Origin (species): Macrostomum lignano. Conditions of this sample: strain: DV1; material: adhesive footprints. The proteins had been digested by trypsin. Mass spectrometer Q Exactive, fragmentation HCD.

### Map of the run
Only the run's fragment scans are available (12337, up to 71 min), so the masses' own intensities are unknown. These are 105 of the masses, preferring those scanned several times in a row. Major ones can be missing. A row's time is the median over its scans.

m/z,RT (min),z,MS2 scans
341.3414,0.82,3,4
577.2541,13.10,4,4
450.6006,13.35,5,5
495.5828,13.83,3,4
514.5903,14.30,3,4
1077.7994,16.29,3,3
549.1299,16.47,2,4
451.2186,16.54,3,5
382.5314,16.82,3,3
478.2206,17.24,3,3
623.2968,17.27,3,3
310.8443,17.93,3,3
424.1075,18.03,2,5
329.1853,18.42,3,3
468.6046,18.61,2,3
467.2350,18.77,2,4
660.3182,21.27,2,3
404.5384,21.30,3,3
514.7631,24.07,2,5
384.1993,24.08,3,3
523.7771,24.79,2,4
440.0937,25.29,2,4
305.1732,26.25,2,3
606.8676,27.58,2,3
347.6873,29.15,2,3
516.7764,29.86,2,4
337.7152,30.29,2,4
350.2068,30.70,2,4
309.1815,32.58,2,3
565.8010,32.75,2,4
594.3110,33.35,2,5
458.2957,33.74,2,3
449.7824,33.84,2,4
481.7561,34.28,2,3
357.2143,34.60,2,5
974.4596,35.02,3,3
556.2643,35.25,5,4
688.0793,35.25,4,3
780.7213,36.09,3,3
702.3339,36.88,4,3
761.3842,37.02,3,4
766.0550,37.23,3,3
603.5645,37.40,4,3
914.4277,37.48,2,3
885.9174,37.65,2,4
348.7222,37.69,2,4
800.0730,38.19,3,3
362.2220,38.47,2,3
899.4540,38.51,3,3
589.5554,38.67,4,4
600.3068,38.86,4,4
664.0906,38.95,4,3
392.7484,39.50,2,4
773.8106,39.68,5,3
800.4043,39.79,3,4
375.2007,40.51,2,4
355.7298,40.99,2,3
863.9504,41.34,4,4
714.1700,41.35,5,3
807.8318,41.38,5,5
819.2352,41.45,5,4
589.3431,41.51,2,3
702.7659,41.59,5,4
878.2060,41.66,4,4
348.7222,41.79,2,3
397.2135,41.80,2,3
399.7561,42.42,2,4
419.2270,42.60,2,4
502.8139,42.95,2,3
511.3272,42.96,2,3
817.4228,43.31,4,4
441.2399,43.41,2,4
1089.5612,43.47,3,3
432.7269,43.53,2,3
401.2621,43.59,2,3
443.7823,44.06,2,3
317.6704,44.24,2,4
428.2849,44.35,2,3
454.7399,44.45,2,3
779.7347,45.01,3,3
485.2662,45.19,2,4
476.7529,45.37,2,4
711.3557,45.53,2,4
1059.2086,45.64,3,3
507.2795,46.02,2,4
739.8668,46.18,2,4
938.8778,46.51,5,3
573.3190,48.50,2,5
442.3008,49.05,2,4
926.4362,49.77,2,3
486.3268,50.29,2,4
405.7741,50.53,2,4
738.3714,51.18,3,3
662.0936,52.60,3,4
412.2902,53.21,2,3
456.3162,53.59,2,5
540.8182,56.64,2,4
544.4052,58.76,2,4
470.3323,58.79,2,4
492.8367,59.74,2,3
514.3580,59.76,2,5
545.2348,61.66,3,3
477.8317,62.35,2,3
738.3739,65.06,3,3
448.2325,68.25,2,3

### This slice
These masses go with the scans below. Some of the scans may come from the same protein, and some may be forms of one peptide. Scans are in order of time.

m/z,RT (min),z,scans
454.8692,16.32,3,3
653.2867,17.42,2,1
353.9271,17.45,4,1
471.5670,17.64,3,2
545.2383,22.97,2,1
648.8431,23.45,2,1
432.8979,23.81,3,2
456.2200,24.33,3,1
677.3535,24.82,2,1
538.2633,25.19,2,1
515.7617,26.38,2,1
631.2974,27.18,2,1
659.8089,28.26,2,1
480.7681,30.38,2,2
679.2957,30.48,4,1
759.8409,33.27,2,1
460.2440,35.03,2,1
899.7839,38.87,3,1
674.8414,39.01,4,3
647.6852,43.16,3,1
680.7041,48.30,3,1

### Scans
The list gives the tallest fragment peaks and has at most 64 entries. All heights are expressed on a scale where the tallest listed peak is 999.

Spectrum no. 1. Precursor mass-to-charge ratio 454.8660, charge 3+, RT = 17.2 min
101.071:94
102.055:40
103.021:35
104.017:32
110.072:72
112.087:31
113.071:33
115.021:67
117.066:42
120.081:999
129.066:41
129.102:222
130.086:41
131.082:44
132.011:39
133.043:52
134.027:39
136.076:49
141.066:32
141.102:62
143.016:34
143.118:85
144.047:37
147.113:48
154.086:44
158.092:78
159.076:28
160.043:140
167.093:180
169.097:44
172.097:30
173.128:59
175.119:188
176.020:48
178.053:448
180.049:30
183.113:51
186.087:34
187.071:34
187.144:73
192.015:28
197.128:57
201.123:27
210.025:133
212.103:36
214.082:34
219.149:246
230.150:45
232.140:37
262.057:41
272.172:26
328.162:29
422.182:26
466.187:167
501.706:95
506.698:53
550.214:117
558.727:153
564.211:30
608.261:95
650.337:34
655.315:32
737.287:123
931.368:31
Labelled peaks:
- 175.119: y1 +R
- 422.182: y3 +C[+57.0215]S
- 737.287: y6 +GEE
- 931.368: y7 +H[+57.0215]
- 466.187: y7^2
- 501.706: y8^2 +A
- 558.727: y9^2 +N
- 608.261: y10^2 +V
- 158.092: y1-17
- 550.214: y9-17^2
- 219.149: a2
- 159.076: GE-28 internal
- 186.087: NA internal
- 187.071: GE internal
- 102.055: E immonium
- 110.072: H immonium
- 112.087: R-17 immonium
- 120.081: F immonium
- 133.043: C(cam) immonium
Peptide matches:
  FVNAH[+57.0215]GEEC[+57.0215]SR, 75%
  none of these, 25%
Source protein: GON domain-containing protein (A0A1I8G1P9), if the peptide is right

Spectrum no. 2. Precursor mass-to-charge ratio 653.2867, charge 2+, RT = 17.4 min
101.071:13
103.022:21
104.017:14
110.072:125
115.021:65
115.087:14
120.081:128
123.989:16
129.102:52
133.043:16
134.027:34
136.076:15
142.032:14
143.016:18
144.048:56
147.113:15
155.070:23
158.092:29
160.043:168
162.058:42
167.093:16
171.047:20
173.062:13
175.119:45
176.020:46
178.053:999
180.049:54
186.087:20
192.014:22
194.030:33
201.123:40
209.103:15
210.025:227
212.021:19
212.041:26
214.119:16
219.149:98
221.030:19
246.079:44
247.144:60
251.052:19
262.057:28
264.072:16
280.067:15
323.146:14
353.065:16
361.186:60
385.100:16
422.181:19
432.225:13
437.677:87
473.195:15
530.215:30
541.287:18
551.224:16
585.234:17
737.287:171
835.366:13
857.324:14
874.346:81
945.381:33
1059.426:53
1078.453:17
Labelled peaks:
- 175.119: y1 +R
- 422.181: y3 +C[+57.0215]S
- 551.224: y4 +E
- 737.287: y6 +GE
- 874.346: y7 +H
- 437.677: y7^2
- 945.381: y8 +A
- 473.195: y8^2
- 1059.426: y9 +N
- 530.215: y9^2
- 247.144: b2 +FV
- 361.186: b3 +N
- 432.225: b4 +A
- 158.092: y1-17
- 857.324: y7-17
- 219.149: a2
- 323.146: NAH internal
- 110.072: H immonium
- 120.081: F immonium
- 133.043: C(cam) immonium
Peptide matches:
  FVNAHGEEC[+57.0215]SR, 99%
Source protein: GON domain-containing protein (A0A1I8G1P9)

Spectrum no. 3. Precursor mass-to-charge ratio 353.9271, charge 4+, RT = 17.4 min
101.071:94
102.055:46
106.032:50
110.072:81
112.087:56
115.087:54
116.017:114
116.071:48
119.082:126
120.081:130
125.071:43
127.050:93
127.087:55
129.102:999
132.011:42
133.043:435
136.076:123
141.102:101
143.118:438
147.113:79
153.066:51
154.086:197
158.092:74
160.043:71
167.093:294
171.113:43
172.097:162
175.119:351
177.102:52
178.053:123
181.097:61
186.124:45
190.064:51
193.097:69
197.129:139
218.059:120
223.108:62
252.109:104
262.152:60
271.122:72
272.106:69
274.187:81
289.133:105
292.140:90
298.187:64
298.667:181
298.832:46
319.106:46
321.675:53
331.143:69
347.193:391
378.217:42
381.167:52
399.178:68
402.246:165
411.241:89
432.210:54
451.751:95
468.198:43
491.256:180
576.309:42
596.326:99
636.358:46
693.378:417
Labelled peaks:
- 175.119: y1 +R
- 274.187: y2 +V
- 402.246: y3 +Q
- 596.326: y4 +H[+57.0215]
- 298.667: y4^2
- 693.378: y5 +P
- 347.193: y5^2
- 411.241: y6^2 +K
- 491.256: y7^2 +C[+57.0215]
- 576.309: y9^2 +GL
- 319.106: b3 +TC[+57.0215]G
- 158.092: y1-17
- 331.143: C[+57.0215]GL internal
- 101.071: Q immonium
- 110.072: H immonium
- 112.087: R-17 immonium
- 133.043: C(cam) immonium
Peptide matches:
  TC[+57.0215]GLC[+57.0215]KPH[+57.0215]QVR, 90%
Source protein: GON domain-containing protein (A0A1I8G1P9)

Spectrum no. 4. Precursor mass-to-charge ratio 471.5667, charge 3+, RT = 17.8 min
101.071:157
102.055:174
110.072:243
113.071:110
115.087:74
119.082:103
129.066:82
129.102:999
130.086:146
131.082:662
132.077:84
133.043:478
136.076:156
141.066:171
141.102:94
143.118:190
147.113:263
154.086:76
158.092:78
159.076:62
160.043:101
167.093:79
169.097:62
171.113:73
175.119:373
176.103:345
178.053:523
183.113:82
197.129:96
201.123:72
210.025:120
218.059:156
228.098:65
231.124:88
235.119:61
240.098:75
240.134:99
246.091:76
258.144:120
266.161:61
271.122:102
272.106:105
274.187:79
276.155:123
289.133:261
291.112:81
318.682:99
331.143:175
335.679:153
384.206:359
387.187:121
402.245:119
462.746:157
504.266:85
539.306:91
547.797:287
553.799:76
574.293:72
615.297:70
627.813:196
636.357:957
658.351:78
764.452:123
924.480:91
Same neutral mass as scan 3, in a different charge state and at about the same time. A modification may sit on another residue here, which would move the fragments between the two sites. Recurring here: scan 3's y1, y2 and y3.
Labelled peaks:
- 175.119: y1 +R
- 274.187: y2 +V
- 402.245: y3 +Q
- 539.306: y4 +H
- 636.357: y5 +P
- 318.682: y5^2
- 764.452: y6 +K
- 924.480: y7 +C[+57.0215]
- 462.746: y7^2
- 547.797: y9^2 +GL
- 627.813: y10^2 +C[+57.0215]
- 159.076: b1 +[+57.0215]-T
- 158.092: y1-17
- 131.082: a1
- 291.112: a2
- 331.143: C[+57.0215]GL internal
- 101.071: Q immonium
- 110.072: H immonium
- 133.043: C(cam) immonium
Peptide matches:
  [+57.0215]-TC[+57.0215]GLC[+57.0215]KPHQVR, 90%
Source protein: GON domain-containing protein (A0A1I8G1P9)

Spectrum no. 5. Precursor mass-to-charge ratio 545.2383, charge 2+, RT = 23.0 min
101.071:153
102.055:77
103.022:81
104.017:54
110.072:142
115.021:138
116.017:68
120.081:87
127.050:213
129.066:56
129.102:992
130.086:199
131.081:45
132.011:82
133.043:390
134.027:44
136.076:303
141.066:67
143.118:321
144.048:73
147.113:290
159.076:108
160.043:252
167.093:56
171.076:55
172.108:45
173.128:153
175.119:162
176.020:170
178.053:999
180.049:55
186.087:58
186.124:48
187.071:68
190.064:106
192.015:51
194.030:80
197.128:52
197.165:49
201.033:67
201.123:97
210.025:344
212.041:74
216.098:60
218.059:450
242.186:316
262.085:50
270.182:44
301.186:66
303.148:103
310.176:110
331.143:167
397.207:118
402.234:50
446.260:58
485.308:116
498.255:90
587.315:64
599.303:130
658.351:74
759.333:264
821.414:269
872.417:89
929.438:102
Labelled peaks:
- 147.113: y1 +K
- 310.176: y2 +Y
- 397.207: y3 +S
- 498.255: y4 +T
- 599.303: y5 +T
- 759.333: y6 +C[+57.0215]
- 872.417: y7 +I
- 929.438: y8 +G
- 218.059: b2 +C[+57.0215]G
- 331.143: b3 +I
- 129.102: y1-18
- 130.086: y1-17
- 133.043: a1
- 190.064: a2
- 303.148: a3
- 136.076: Y immonium
Peptide matches:
  C[+57.0215]GIC[+57.0215]TTSYK, 99%
Source protein: GON domain-containing protein (A0A1I8G1P9)

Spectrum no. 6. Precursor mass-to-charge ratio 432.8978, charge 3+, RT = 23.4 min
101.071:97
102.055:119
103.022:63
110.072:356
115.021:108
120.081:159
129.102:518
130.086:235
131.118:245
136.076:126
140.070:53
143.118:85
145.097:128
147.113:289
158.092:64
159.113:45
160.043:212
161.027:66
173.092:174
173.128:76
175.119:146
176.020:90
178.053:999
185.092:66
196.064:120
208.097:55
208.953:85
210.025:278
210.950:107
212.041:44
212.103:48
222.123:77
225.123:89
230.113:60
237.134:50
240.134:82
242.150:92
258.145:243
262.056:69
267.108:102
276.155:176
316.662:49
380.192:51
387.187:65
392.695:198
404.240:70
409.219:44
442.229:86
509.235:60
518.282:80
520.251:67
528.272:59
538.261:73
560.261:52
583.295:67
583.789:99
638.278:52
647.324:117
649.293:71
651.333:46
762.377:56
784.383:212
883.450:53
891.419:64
Labelled peaks:
- 147.113: y1 +K
- 276.155: y2 +E
- 518.282: y4 +IE
- 647.324: y5 +E
- 784.383: y6 +H
- 392.695: y6^2
- 883.450: y7 +V
- 442.229: y7^2
- 528.272: y9^2 +TA
- 242.150: b2 +IQ
- 129.102: y1-18
- 130.086: y1-17
- 258.145: y2-18
- 387.187: y3-18
- 583.295: y10-18^2
- 583.789: y10-17^2
- 225.123: b2-17
- 762.377: b7-17
- 380.192: HEI internal
- 409.219: TAVH internal
- 509.235: HEIE internal
- 101.071: Q immonium
- 102.055: E immonium
- 110.072: H immonium
Peptide matches:
  IQTAVHEIEEK, 99%
Source protein: GON domain-containing protein (A0A1I8G1P9)

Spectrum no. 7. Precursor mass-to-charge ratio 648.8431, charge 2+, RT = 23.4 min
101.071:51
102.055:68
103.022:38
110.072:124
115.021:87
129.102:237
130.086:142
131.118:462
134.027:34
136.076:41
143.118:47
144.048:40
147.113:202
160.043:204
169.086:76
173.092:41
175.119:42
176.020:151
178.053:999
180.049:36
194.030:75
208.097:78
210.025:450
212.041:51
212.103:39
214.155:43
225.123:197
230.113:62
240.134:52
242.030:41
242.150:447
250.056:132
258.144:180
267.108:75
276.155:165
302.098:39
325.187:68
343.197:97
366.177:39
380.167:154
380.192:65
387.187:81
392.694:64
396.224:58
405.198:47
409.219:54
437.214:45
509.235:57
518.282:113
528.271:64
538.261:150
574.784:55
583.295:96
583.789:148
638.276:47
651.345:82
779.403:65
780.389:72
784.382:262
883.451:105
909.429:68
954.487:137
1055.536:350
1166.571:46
Same neutral mass as scan 6, at another charge and at about the same time. The peaks in common include that scan's b2, y1, y2, y4, y6, y6^2, y7 and y9^2.
Labelled peaks:
- 147.113: y1 +K
- 276.155: y2 +E
- 405.198: y3 +E
- 518.282: y4 +I
- 784.382: y6 +HE
- 392.694: y6^2
- 883.451: y7 +V
- 954.487: y8 +A
- 1055.536: y9 +T
- 528.271: y9^2
- 242.150: b2 +IQ
- 343.197: b3 +T
- 779.403: b7
- 129.102: y1-18
- 130.086: y1-17
- 258.144: y2-18
- 387.187: y3-18
- 1166.571: y10-17
- 583.295: y10-18^2
- 583.789: y10-17^2
- 225.123: b2-17
- 325.187: b3-18
- 396.224: b4-18
- 214.155: a2
- 173.092: TA internal
- 212.103: QT-18 internal
- 230.113: QT internal
- 267.108: HE internal
- 366.177: VHE internal
- 380.192: HEI internal
- 409.219: TAVH internal
- 437.214: AVHE internal
- 509.235: HEIE internal
- 101.071: Q immonium
- 102.055: E immonium
- 110.072: H immonium
Peptide matches:
  IQTAVHEIEEK, 99%
Source protein: GON domain-containing protein (A0A1I8G1P9)

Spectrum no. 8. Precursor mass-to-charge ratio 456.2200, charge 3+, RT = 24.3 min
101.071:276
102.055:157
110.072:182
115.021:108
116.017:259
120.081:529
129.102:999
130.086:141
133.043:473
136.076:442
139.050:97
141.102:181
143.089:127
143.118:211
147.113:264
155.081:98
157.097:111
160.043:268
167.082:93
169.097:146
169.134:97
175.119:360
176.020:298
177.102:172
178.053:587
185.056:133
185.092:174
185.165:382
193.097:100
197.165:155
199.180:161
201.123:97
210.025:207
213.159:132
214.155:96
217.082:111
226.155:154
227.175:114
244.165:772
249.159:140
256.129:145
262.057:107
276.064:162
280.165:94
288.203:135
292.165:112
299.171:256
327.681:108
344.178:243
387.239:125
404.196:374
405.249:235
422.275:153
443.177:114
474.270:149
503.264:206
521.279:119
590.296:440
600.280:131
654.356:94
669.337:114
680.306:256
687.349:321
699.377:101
Labelled peaks:
- 147.113: y1 +K
- 244.165: y2 +P
- 404.196: y3 +C[+57.0215]
- 503.264: y4 +V
- 590.296: y5 +S
- 687.349: y6 +P
- 344.178: y6^2
- 292.165: b2 +KY
- 405.249: b3 +L
- 680.306: b5 +C[+57.0215]D
- 129.102: y1-18
- 130.086: y1-17
- 226.155: y2-18
- 669.337: y6-18
- 387.239: b3-18
- 133.043: C(cam) immonium
- 136.076: Y immonium
Peptide matches:
  KYLC[+57.0215]DPSVC[+57.0215]PK, 99%
Source protein: GON domain-containing protein (A0A1I8G1P9)

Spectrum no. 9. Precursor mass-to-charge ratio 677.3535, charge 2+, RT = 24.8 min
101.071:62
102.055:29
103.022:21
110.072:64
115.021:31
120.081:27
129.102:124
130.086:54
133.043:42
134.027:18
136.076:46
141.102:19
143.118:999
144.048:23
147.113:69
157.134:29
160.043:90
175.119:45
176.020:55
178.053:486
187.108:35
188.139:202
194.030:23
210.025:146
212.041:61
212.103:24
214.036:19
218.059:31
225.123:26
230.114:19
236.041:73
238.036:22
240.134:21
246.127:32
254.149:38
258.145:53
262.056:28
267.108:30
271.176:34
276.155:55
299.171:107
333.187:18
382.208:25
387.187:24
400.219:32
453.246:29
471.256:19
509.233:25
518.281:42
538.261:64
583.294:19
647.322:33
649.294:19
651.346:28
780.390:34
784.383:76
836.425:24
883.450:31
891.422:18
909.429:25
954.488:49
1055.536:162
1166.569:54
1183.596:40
Against scan 7, this peptide measures about 57.02 Da heavier. Recurring here: that scan's y1, y2, y4, y6, y7, y8 and y9. Moved by the same mass: that scan's b2 to 299.171, b3 to 400.219, b7 to 836.425.
Labelled peaks:
- 147.113: y1 +K
- 276.155: y2 +E
- 518.281: y4 +IE
- 647.322: y5 +E
- 784.383: y6 +H
- 883.450: y7 +V
- 954.488: y8 +A
- 1055.536: y9 +T
- 1183.596: y10 +Q
- 299.171: b2 +[+57.0215]-IQ
- 400.219: b3 +T
- 471.256: b4 +A
- 836.425: b7 +VHE
- 129.102: y1-18
- 130.086: y1-17
- 258.145: y2-18
- 387.187: y3-18
- 1166.569: y10-17
- 583.294: y10-18^2
- 382.208: b3-18
- 453.246: b4-18
- 143.118: a1
- 271.176: a2
- 212.103: QT-18 internal
- 230.114: QT internal
- 267.108: HE internal
- 509.233: HEIE internal
- 101.071: Q immonium
- 102.055: E immonium
- 110.072: H immonium
Peptide matches:
  [+57.0215]-IQTAVHEIEEK, 90%
Source protein: GON domain-containing protein (A0A1I8G1P9)

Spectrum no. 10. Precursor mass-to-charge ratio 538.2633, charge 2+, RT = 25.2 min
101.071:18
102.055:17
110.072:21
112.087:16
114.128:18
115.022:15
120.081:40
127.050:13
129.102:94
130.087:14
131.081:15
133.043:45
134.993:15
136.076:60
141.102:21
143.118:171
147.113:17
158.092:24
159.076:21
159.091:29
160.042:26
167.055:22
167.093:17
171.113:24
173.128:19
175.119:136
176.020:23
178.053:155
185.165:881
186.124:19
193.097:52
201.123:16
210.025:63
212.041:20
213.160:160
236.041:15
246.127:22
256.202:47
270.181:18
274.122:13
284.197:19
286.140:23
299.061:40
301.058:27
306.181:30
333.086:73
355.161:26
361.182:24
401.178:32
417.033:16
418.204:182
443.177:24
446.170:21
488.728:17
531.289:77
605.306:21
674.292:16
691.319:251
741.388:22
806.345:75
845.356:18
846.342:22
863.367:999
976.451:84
Labelled peaks:
- 175.119: y1 +R
- 361.182: y3 +GE
- 418.204: y4 +G
- 531.289: y5 +I
- 691.319: y6 +C[+57.0215]
- 806.345: y7 +D
- 863.367: y8 +G
- 976.451: y9 +I
- 488.728: y9^2
- 213.160: b2 +VI
- 270.181: b3 +G
- 158.092: y1-17
- 401.178: y4-17
- 674.292: y6-17
- 845.356: y8-18
- 846.342: y8-17
- 185.165: a2
- 143.118: IG-28 internal
- 171.113: IG internal
- 246.127: C[+57.0215]I-28 internal
- 274.122: C[+57.0215]I internal
- 286.140: IGD internal
- 333.086: GDC[+57.0215] internal
- 446.170: IGDC[+57.0215] internal
- 102.055: E immonium
- 112.087: R-17 immonium
- 133.043: C(cam) immonium
Peptide matches:
  VIGDC[+57.0215]IGGER, 99%
Source protein: GON domain-containing protein (A0A1I8G1P9)

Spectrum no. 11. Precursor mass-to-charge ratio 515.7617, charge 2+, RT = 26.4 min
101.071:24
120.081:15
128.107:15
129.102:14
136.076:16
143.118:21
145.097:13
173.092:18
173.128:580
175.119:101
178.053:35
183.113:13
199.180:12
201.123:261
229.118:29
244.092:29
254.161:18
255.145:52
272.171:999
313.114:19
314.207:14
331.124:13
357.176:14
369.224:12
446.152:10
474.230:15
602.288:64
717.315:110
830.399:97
Labelled peaks:
- 175.119: y1 +R
- 272.171: y2 +P
- 474.230: y4 +SD
- 602.288: y5 +Q
- 717.315: y6 +D
- 830.399: y7 +L
- 201.123: b2 +SL
- 314.207: b3 +L
- 254.161: y2-18
- 255.145: y2-17
- 183.113: b2-18
- 173.128: a2
- 229.118: LD internal
- 244.092: DQ internal
- 313.114: DQS-18 internal
- 331.124: DQS internal
- 357.176: LDQ internal
- 446.152: DQSD internal
- 101.071: Q immonium
Peptide matches:
  SLLDQSDPR, 99%
Source protein: Uncharacterized protein (BOX15_Mlig022408g2, A0A267GLT0)

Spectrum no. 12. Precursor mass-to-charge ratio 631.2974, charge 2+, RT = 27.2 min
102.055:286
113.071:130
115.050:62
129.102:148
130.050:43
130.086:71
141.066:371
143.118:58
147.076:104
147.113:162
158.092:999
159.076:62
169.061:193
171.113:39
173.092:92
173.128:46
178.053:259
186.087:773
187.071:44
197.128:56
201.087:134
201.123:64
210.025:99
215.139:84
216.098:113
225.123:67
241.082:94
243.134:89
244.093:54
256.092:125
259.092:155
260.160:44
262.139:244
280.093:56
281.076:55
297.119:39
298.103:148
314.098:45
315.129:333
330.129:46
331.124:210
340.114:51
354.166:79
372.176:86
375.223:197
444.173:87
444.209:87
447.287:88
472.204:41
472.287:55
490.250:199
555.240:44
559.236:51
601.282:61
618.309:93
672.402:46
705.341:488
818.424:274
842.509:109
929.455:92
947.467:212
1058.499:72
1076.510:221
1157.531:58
Labelled peaks:
- 147.113: y1 +K
- 262.139: y2 +D
- 375.223: y3 +L
- 490.250: y4 +D
- 618.309: y5 +Q
- 705.341: y6 +S
- 818.424: y7 +L
- 947.467: y8 +E
- 1076.510: y9 +E
- 186.087: b2 +NA
- 315.129: b3 +E
- 444.173: b4 +E
- 129.102: y1-18
- 130.086: y1-17
- 601.282: y5-17
- 929.455: y8-18
- 1058.499: y9-18
- 169.061: b2-17
- 297.119: b3-18
- 298.103: b3-17
- 158.092: a2
- 173.092: AE-28 internal
- 173.128: LS-28 internal
- 201.087: AE internal
- 201.123: LS internal
- 215.139: EL-28 internal
- 216.098: SQ internal
- 225.123: EL-18 internal
- 241.082: EE-18 internal
- 243.134: EL internal
- 244.093: QD internal
- 259.092: EE internal
- 330.129: AEE internal
- 331.124: SQD internal
- 354.166: EEL-18 internal
- 372.176: EEL internal
- 444.209: LSQD internal
- 472.204: QDLD internal
- 102.055: E immonium
Peptide matches:
  NAEELSQDLDK, 99%
Source protein: Uncharacterized protein (BOX15_Mlig022408g2, A0A267GLT0)

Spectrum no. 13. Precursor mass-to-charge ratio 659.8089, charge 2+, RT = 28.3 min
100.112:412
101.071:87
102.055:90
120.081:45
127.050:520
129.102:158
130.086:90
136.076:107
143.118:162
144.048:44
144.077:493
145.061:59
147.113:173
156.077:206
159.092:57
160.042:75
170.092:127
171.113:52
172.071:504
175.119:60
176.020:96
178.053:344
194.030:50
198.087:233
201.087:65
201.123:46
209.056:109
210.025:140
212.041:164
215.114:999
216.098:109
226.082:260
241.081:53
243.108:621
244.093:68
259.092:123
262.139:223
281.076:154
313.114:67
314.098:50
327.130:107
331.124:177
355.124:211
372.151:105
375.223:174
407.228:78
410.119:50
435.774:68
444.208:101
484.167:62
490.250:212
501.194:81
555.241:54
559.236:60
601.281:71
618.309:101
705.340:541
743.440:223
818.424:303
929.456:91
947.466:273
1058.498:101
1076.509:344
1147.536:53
Against scan 12, the neutral mass is about 57.02 Da heavier. The peaks in common include scan 12's y2, y3, y4, y5, y6, y7, y8 and y9. Moved by the same mass: that scan's b2 to 243.108, b3 to 372.151, b4 to 501.194.
Labelled peaks:
- 147.113: y1 +K
- 262.139: y2 +D
- 375.223: y3 +L
- 490.250: y4 +D
- 618.309: y5 +Q
- 705.340: y6 +S
- 818.424: y7 +L
- 947.466: y8 +E
- 1076.509: y9 +E
- 1147.536: y10 +A
- 172.071: b1 +[+57.0215]-N
- 243.108: b2 +A
- 372.151: b3 +E
- 501.194: b4 +E
- 129.102: y1-18
- 130.086: y1-17
- 601.281: y5-17
- 929.456: y8-18
- 1058.498: y9-18
- 226.082: b2-17
- 355.124: b3-17
- 484.167: b4-17
- 144.077: a1
- 215.114: a2
- 198.087: SQ-18 internal
- 201.087: AE internal
- 201.123: LS internal
- 216.098: SQ internal
- 241.081: EE-18 internal
- 244.093: QD internal
- 259.092: EE internal
- 313.114: SQD-18 internal
- 331.124: SQD internal
- 444.208: LSQD internal
- 101.071: Q immonium
- 102.055: E immonium
Peptide matches:
  [+57.0215]-NAEELSQDLDK, 70%
  none of these, 30%
Source protein: Uncharacterized protein (BOX15_Mlig022408g2, A0A267GLT0), if the peptide is right

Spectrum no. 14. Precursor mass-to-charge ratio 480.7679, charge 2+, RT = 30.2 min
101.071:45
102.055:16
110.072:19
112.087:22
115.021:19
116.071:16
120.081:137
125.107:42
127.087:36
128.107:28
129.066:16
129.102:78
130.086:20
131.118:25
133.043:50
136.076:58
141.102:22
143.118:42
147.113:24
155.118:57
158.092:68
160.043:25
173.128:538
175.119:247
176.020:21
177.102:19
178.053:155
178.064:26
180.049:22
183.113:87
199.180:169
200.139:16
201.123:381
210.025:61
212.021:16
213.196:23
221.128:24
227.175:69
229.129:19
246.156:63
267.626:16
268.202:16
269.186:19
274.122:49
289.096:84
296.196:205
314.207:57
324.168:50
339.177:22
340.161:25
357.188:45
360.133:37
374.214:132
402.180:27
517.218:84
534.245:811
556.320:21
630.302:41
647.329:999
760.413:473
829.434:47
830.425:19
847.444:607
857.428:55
Labelled peaks:
- 175.119: y1 +R
- 246.156: y2 +A
- 374.214: y3 +Q
- 534.245: y4 +C[+57.0215]
- 267.626: y4^2
- 647.329: y5 +L
- 324.168: y5^2
- 760.413: y6 +I
- 847.444: y7 +S
- 201.123: b2 +LS
- 314.207: b3 +I
- 158.092: y1-17
- 229.129: y2-17
- 357.188: y3-17
- 517.218: y4-17
- 630.302: y5-17
- 829.434: y7-18
- 830.425: y7-17
- 183.113: b2-18
- 296.196: b3-18
- 173.128: a2
- 199.180: IL-28 internal
- 227.175: IL internal
- 274.122: LC[+57.0215] internal
- 289.096: C[+57.0215]Q internal
- 360.133: C[+57.0215]QA internal
- 402.180: LC[+57.0215]Q internal
- 101.071: Q immonium
- 112.087: R-17 immonium
- 133.043: C(cam) immonium
Peptide matches:
  LSILC[+57.0215]QAR, 99%
Source protein: Uncharacterized protein (BOX15_Mlig022408g2, A0A267GLT0)

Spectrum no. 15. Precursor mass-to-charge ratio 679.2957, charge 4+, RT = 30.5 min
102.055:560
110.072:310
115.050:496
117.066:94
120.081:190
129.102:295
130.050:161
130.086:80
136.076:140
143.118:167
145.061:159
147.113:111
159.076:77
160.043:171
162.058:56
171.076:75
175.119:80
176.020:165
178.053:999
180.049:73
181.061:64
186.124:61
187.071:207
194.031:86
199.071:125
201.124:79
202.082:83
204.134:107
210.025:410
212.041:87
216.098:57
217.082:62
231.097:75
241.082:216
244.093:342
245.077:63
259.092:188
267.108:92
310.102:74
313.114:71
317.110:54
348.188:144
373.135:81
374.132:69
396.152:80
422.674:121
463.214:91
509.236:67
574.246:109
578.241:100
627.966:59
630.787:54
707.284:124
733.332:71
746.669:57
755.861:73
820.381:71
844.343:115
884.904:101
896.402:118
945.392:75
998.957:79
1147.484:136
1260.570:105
Labelled peaks:
- 147.113: y1 +K
- 204.134: y2 +G
- 348.188: y4 +GS
- 463.214: y5 +D
- 578.241: y6 +D
- 707.284: y7 +E
- 844.343: y8 +H
- 422.674: y8^2
- 945.392: y9 +T
- 1147.484: y11 +TT
- 574.246: y11^2
- 1260.570: y12 +I
- 630.787: y12^2
- 755.861: y14^2 +HI
- 820.381: y15^2 +E
- 884.904: y16^2 +E
- 627.966: y17^3 +L
- 998.957: y18^2 +D
- 733.332: y21^3 +GGS
- 115.050: b2 +GG
- 244.093: b3 +E
- 373.135: b4 +E
- 129.102: y1-18
- 130.086: y1-17
- 186.124: y2-18
- 216.098: a3
- 202.082: SGG internal
- 317.110: GGSD internal
- 396.152: EEH internal
- 509.236: LEEH internal
- 102.055: E immonium
- 110.072: H immonium
Peptide matches:
  GGEESGGGSDLEEHIITTTHEDDGSGK, 99%
Source protein: GON domain-containing protein (A0A1I8G1P9)

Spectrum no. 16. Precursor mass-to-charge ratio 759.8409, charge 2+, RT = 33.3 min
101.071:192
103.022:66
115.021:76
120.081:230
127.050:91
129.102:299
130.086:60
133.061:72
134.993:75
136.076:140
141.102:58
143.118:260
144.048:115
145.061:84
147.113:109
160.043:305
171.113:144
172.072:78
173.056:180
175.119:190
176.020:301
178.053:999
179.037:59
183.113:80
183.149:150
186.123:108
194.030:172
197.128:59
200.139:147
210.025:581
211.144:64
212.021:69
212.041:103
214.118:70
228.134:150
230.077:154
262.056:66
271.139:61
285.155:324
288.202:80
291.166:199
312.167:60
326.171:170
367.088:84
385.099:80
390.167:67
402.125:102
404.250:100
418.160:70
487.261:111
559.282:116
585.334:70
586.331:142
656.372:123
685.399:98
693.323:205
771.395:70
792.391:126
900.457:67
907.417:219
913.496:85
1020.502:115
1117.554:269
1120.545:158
Labelled peaks:
- 147.113: y1 +K
- 291.166: y3 +GS
- 404.250: y4 +I
- 693.323: y6 +C[+57.0215]E
- 792.391: y7 +V
- 907.417: y8 +D
- 1020.502: y9 +L
- 1117.554: y10 +P
- 559.282: y10^2
- 173.056: b2 +GD
- 402.125: b4 +ND
- 129.102: y1-18
- 130.086: y1-17
- 385.099: b4-17
- 145.061: a2
- 326.171: DPL internal
Peptide matches:
  GDNDPLDVC[+57.0215]EIGSK, 99%
Source protein: Inorganic pyrophosphatase (A0A1I8G0H3)

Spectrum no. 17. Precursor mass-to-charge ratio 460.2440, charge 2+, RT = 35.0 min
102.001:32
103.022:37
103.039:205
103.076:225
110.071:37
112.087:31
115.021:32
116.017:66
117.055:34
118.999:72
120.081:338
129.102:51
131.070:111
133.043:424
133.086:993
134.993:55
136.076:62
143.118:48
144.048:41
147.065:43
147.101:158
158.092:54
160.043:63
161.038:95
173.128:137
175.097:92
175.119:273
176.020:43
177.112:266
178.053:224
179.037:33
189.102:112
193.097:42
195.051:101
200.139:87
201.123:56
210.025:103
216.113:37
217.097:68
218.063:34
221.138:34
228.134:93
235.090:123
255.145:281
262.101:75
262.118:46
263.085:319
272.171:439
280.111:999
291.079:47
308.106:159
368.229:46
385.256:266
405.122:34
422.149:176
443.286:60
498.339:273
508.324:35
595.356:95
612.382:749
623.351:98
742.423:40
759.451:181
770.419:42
Labelled peaks:
- 175.119: y1 +R
- 272.171: y2 +P
- 385.256: y3 +L
- 498.339: y4 +I
- 612.382: y5 +N
- 759.451: y6 +F
- 308.106: b2 +C[+57.0215]F
- 422.149: b3 +N
- 158.092: y1-17
- 255.145: y2-17
- 368.229: y3-17
- 595.356: y5-17
- 742.423: y6-17
- 405.122: b3-17
- 133.043: a1
- 280.111: a2
- 200.139: NI-28 internal
- 228.134: NI internal
- 262.118: FN internal
- 112.087: R-17 immonium
- 120.081: F immonium
Peptide matches:
  C[+57.0215]FNILPR, 99%
Source protein: GON domain-containing protein (A0A1I8G1P9)

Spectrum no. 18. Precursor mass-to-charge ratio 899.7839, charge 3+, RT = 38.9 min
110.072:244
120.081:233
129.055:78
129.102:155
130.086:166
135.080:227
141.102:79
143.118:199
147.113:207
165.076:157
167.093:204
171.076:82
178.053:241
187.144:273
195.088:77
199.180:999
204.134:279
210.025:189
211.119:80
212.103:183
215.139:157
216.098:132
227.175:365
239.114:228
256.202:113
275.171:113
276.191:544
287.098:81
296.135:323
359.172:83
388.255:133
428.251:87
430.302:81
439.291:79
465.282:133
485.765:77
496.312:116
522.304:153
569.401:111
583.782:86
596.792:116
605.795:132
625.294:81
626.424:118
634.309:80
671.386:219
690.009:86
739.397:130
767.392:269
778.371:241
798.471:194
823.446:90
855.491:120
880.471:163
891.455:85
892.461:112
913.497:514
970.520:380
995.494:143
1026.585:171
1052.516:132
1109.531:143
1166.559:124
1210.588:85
Labelled peaks: none made
Peptide matches: unknown

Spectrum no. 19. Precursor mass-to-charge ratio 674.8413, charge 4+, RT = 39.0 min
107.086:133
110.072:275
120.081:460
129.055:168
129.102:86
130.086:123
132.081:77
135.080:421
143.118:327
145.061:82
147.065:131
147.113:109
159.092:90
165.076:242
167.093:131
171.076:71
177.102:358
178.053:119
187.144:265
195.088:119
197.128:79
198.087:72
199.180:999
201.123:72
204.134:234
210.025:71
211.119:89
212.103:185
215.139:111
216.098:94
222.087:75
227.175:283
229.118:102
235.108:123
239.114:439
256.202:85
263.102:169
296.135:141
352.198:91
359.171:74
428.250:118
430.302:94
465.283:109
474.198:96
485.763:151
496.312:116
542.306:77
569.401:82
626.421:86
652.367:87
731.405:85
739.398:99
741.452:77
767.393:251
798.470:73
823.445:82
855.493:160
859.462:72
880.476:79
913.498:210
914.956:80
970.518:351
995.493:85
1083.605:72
Labelled peaks: none made
Peptide matches: unassigned

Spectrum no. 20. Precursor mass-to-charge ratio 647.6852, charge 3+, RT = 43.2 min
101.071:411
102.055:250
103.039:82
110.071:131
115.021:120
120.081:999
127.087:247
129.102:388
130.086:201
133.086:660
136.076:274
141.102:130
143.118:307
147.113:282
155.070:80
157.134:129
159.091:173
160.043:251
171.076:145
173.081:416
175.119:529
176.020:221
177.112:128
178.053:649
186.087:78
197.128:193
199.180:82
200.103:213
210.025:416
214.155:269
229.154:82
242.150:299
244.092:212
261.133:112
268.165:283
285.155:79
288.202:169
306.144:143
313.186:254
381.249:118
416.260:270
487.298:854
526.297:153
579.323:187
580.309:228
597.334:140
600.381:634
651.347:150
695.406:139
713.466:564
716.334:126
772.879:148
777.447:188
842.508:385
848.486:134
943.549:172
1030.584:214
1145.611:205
Labelled peaks:
- 175.119: y1 +R
- 288.202: y2 +L
- 416.260: y3 +Q
- 487.298: y4 +A
- 600.381: y5 +L
- 713.466: y6 +L
- 842.508: y7 +E
- 943.549: y8 +T
- 1030.584: y9 +S
- 1145.611: y10 +D
- 242.150: b2 +QL
- 313.186: b3 +A
- 526.297: b5 +VN
- 597.334: b6 +A
- 579.323: b6-18
- 580.309: b6-17
- 651.347: b7-17
- 101.071: a1
- 214.155: a2
- 186.087: NA internal
- 200.103: AQ internal
- 244.092: QD internal
- 285.155: AVN internal
- 102.055: E immonium
Peptide matches:
  QLAVNAAQDSTELLAQLR, 99%
Source protein: T-complex protein 1 subunit alpha (BOX15_Mlig004272g1, A0A267DZD4)

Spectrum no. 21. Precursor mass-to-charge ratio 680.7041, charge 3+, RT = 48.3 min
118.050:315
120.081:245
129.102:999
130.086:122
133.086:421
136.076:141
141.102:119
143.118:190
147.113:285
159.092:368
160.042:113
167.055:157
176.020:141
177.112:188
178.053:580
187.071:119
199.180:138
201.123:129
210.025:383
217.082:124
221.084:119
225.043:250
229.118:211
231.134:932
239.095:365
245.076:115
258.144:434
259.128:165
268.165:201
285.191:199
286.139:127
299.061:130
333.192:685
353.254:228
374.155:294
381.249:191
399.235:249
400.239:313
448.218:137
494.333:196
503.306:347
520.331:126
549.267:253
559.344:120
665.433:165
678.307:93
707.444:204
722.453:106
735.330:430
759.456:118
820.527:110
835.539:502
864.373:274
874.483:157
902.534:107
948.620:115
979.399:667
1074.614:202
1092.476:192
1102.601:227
Labelled peaks:
- 147.113: y1 +K
- 333.192: y2 +W
- 448.218: y3 +D
- 549.267: y4 +T
- 678.307: y5 +E
- 735.330: y6 +G
- 864.373: y7 +E
- 979.399: y8 +D
- 1092.476: y9 +I
- 285.191: b2 +[+57.0215]-VK
- 665.433: b6
- 835.539: b8 +LG
- 948.620: b9 +L
- 130.086: y1-17
- 268.165: b2-17
- 381.249: b7-17^2
- 129.102: a1
- 494.333: PLGLL internal
- 159.092: W immonium
Peptide matches:
  [+57.0215]-VKPLGLLGLIDEGETDWK, 65%
  VK[+57.0215]PLGLLGLIDEGETDWK, 10%
  none of these, 25%
The site of the modification is ambiguous.
Source protein: Inorganic pyrophosphatase (A0A1I8G0H3), if the peptide is right

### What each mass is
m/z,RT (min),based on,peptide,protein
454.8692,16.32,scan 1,FVNAH[+57.0215]GEEC[+57.0215]SR (uncertain),"GON domain-containing protein (A0A1I8G1P9), if the peptide is right"
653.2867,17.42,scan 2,FVNAHGEEC[+57.0215]SR,GON domain-containing protein (A0A1I8G1P9)
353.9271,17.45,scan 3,TC[+57.0215]GLC[+57.0215]KPH[+57.0215]QVR,GON domain-containing protein (A0A1I8G1P9)
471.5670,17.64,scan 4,[+57.0215]-TC[+57.0215]GLC[+57.0215]KPHQVR,GON domain-containing protein (A0A1I8G1P9)
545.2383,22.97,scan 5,C[+57.0215]GIC[+57.0215]TTSYK,GON domain-containing protein (A0A1I8G1P9)
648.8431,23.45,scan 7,IQTAVHEIEEK,GON domain-containing protein (A0A1I8G1P9)
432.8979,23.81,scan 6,IQTAVHEIEEK,GON domain-containing protein (A0A1I8G1P9)
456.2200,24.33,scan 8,KYLC[+57.0215]DPSVC[+57.0215]PK,GON domain-containing protein (A0A1I8G1P9)
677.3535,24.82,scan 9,[+57.0215]-IQTAVHEIEEK,GON domain-containing protein (A0A1I8G1P9)
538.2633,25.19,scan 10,VIGDC[+57.0215]IGGER,GON domain-containing protein (A0A1I8G1P9)
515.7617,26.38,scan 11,SLLDQSDPR,Uncharacterized protein (A0A267GLT0)
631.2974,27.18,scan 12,NAEELSQDLDK,Uncharacterized protein (A0A267GLT0)
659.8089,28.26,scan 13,[+57.0215]-NAEELSQDLDK (uncertain),"Uncharacterized protein (A0A267GLT0), if the peptide is right"
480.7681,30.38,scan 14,LSILC[+57.0215]QAR,Uncharacterized protein (A0A267GLT0)
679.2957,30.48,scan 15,GGEESGGGSDLEEHIITTTHEDDGSGK,GON domain-containing protein (A0A1I8G1P9)
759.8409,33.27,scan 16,GDNDPLDVC[+57.0215]EIGSK,Inorganic pyrophosphatase (A0A1I8G0H3)
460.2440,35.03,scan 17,C[+57.0215]FNILPR,GON domain-containing protein (A0A1I8G1P9)
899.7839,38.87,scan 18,not assigned,-
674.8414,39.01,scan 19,not assigned,-
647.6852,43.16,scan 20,QLAVNAAQDSTELLAQLR,T-complex protein 1 subunit alpha (A0A267DZD4)
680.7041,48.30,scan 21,[+57.0215]-VKPLGLLGLIDEGETDWK (uncertain),"Inorganic pyrophosphatase (A0A1I8G0H3), if the peptide is right"

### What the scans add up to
- Scans 2, 3, 4, 5, 6, 7, 8, 9, 10, 15 and 17: 8 peptides of GON domain-containing protein (A0A1I8G1P9). These scans cover residues 3633-3641, 3659-3668, 3742-3752, 3783-3793, 3799-3805, 3830-3840, 3922-3932 and 4001-4027 of its 4800 residues. Scan 1 may belong here too.
- Scans 11, 12 and 14: 3 peptides of Uncharacterized protein (BOX15_Mlig022408g2, A0A267GLT0). These scans cover residues 66-76, 90-98 and 102-109 of its 111 residues. Scan 13 may belong here too.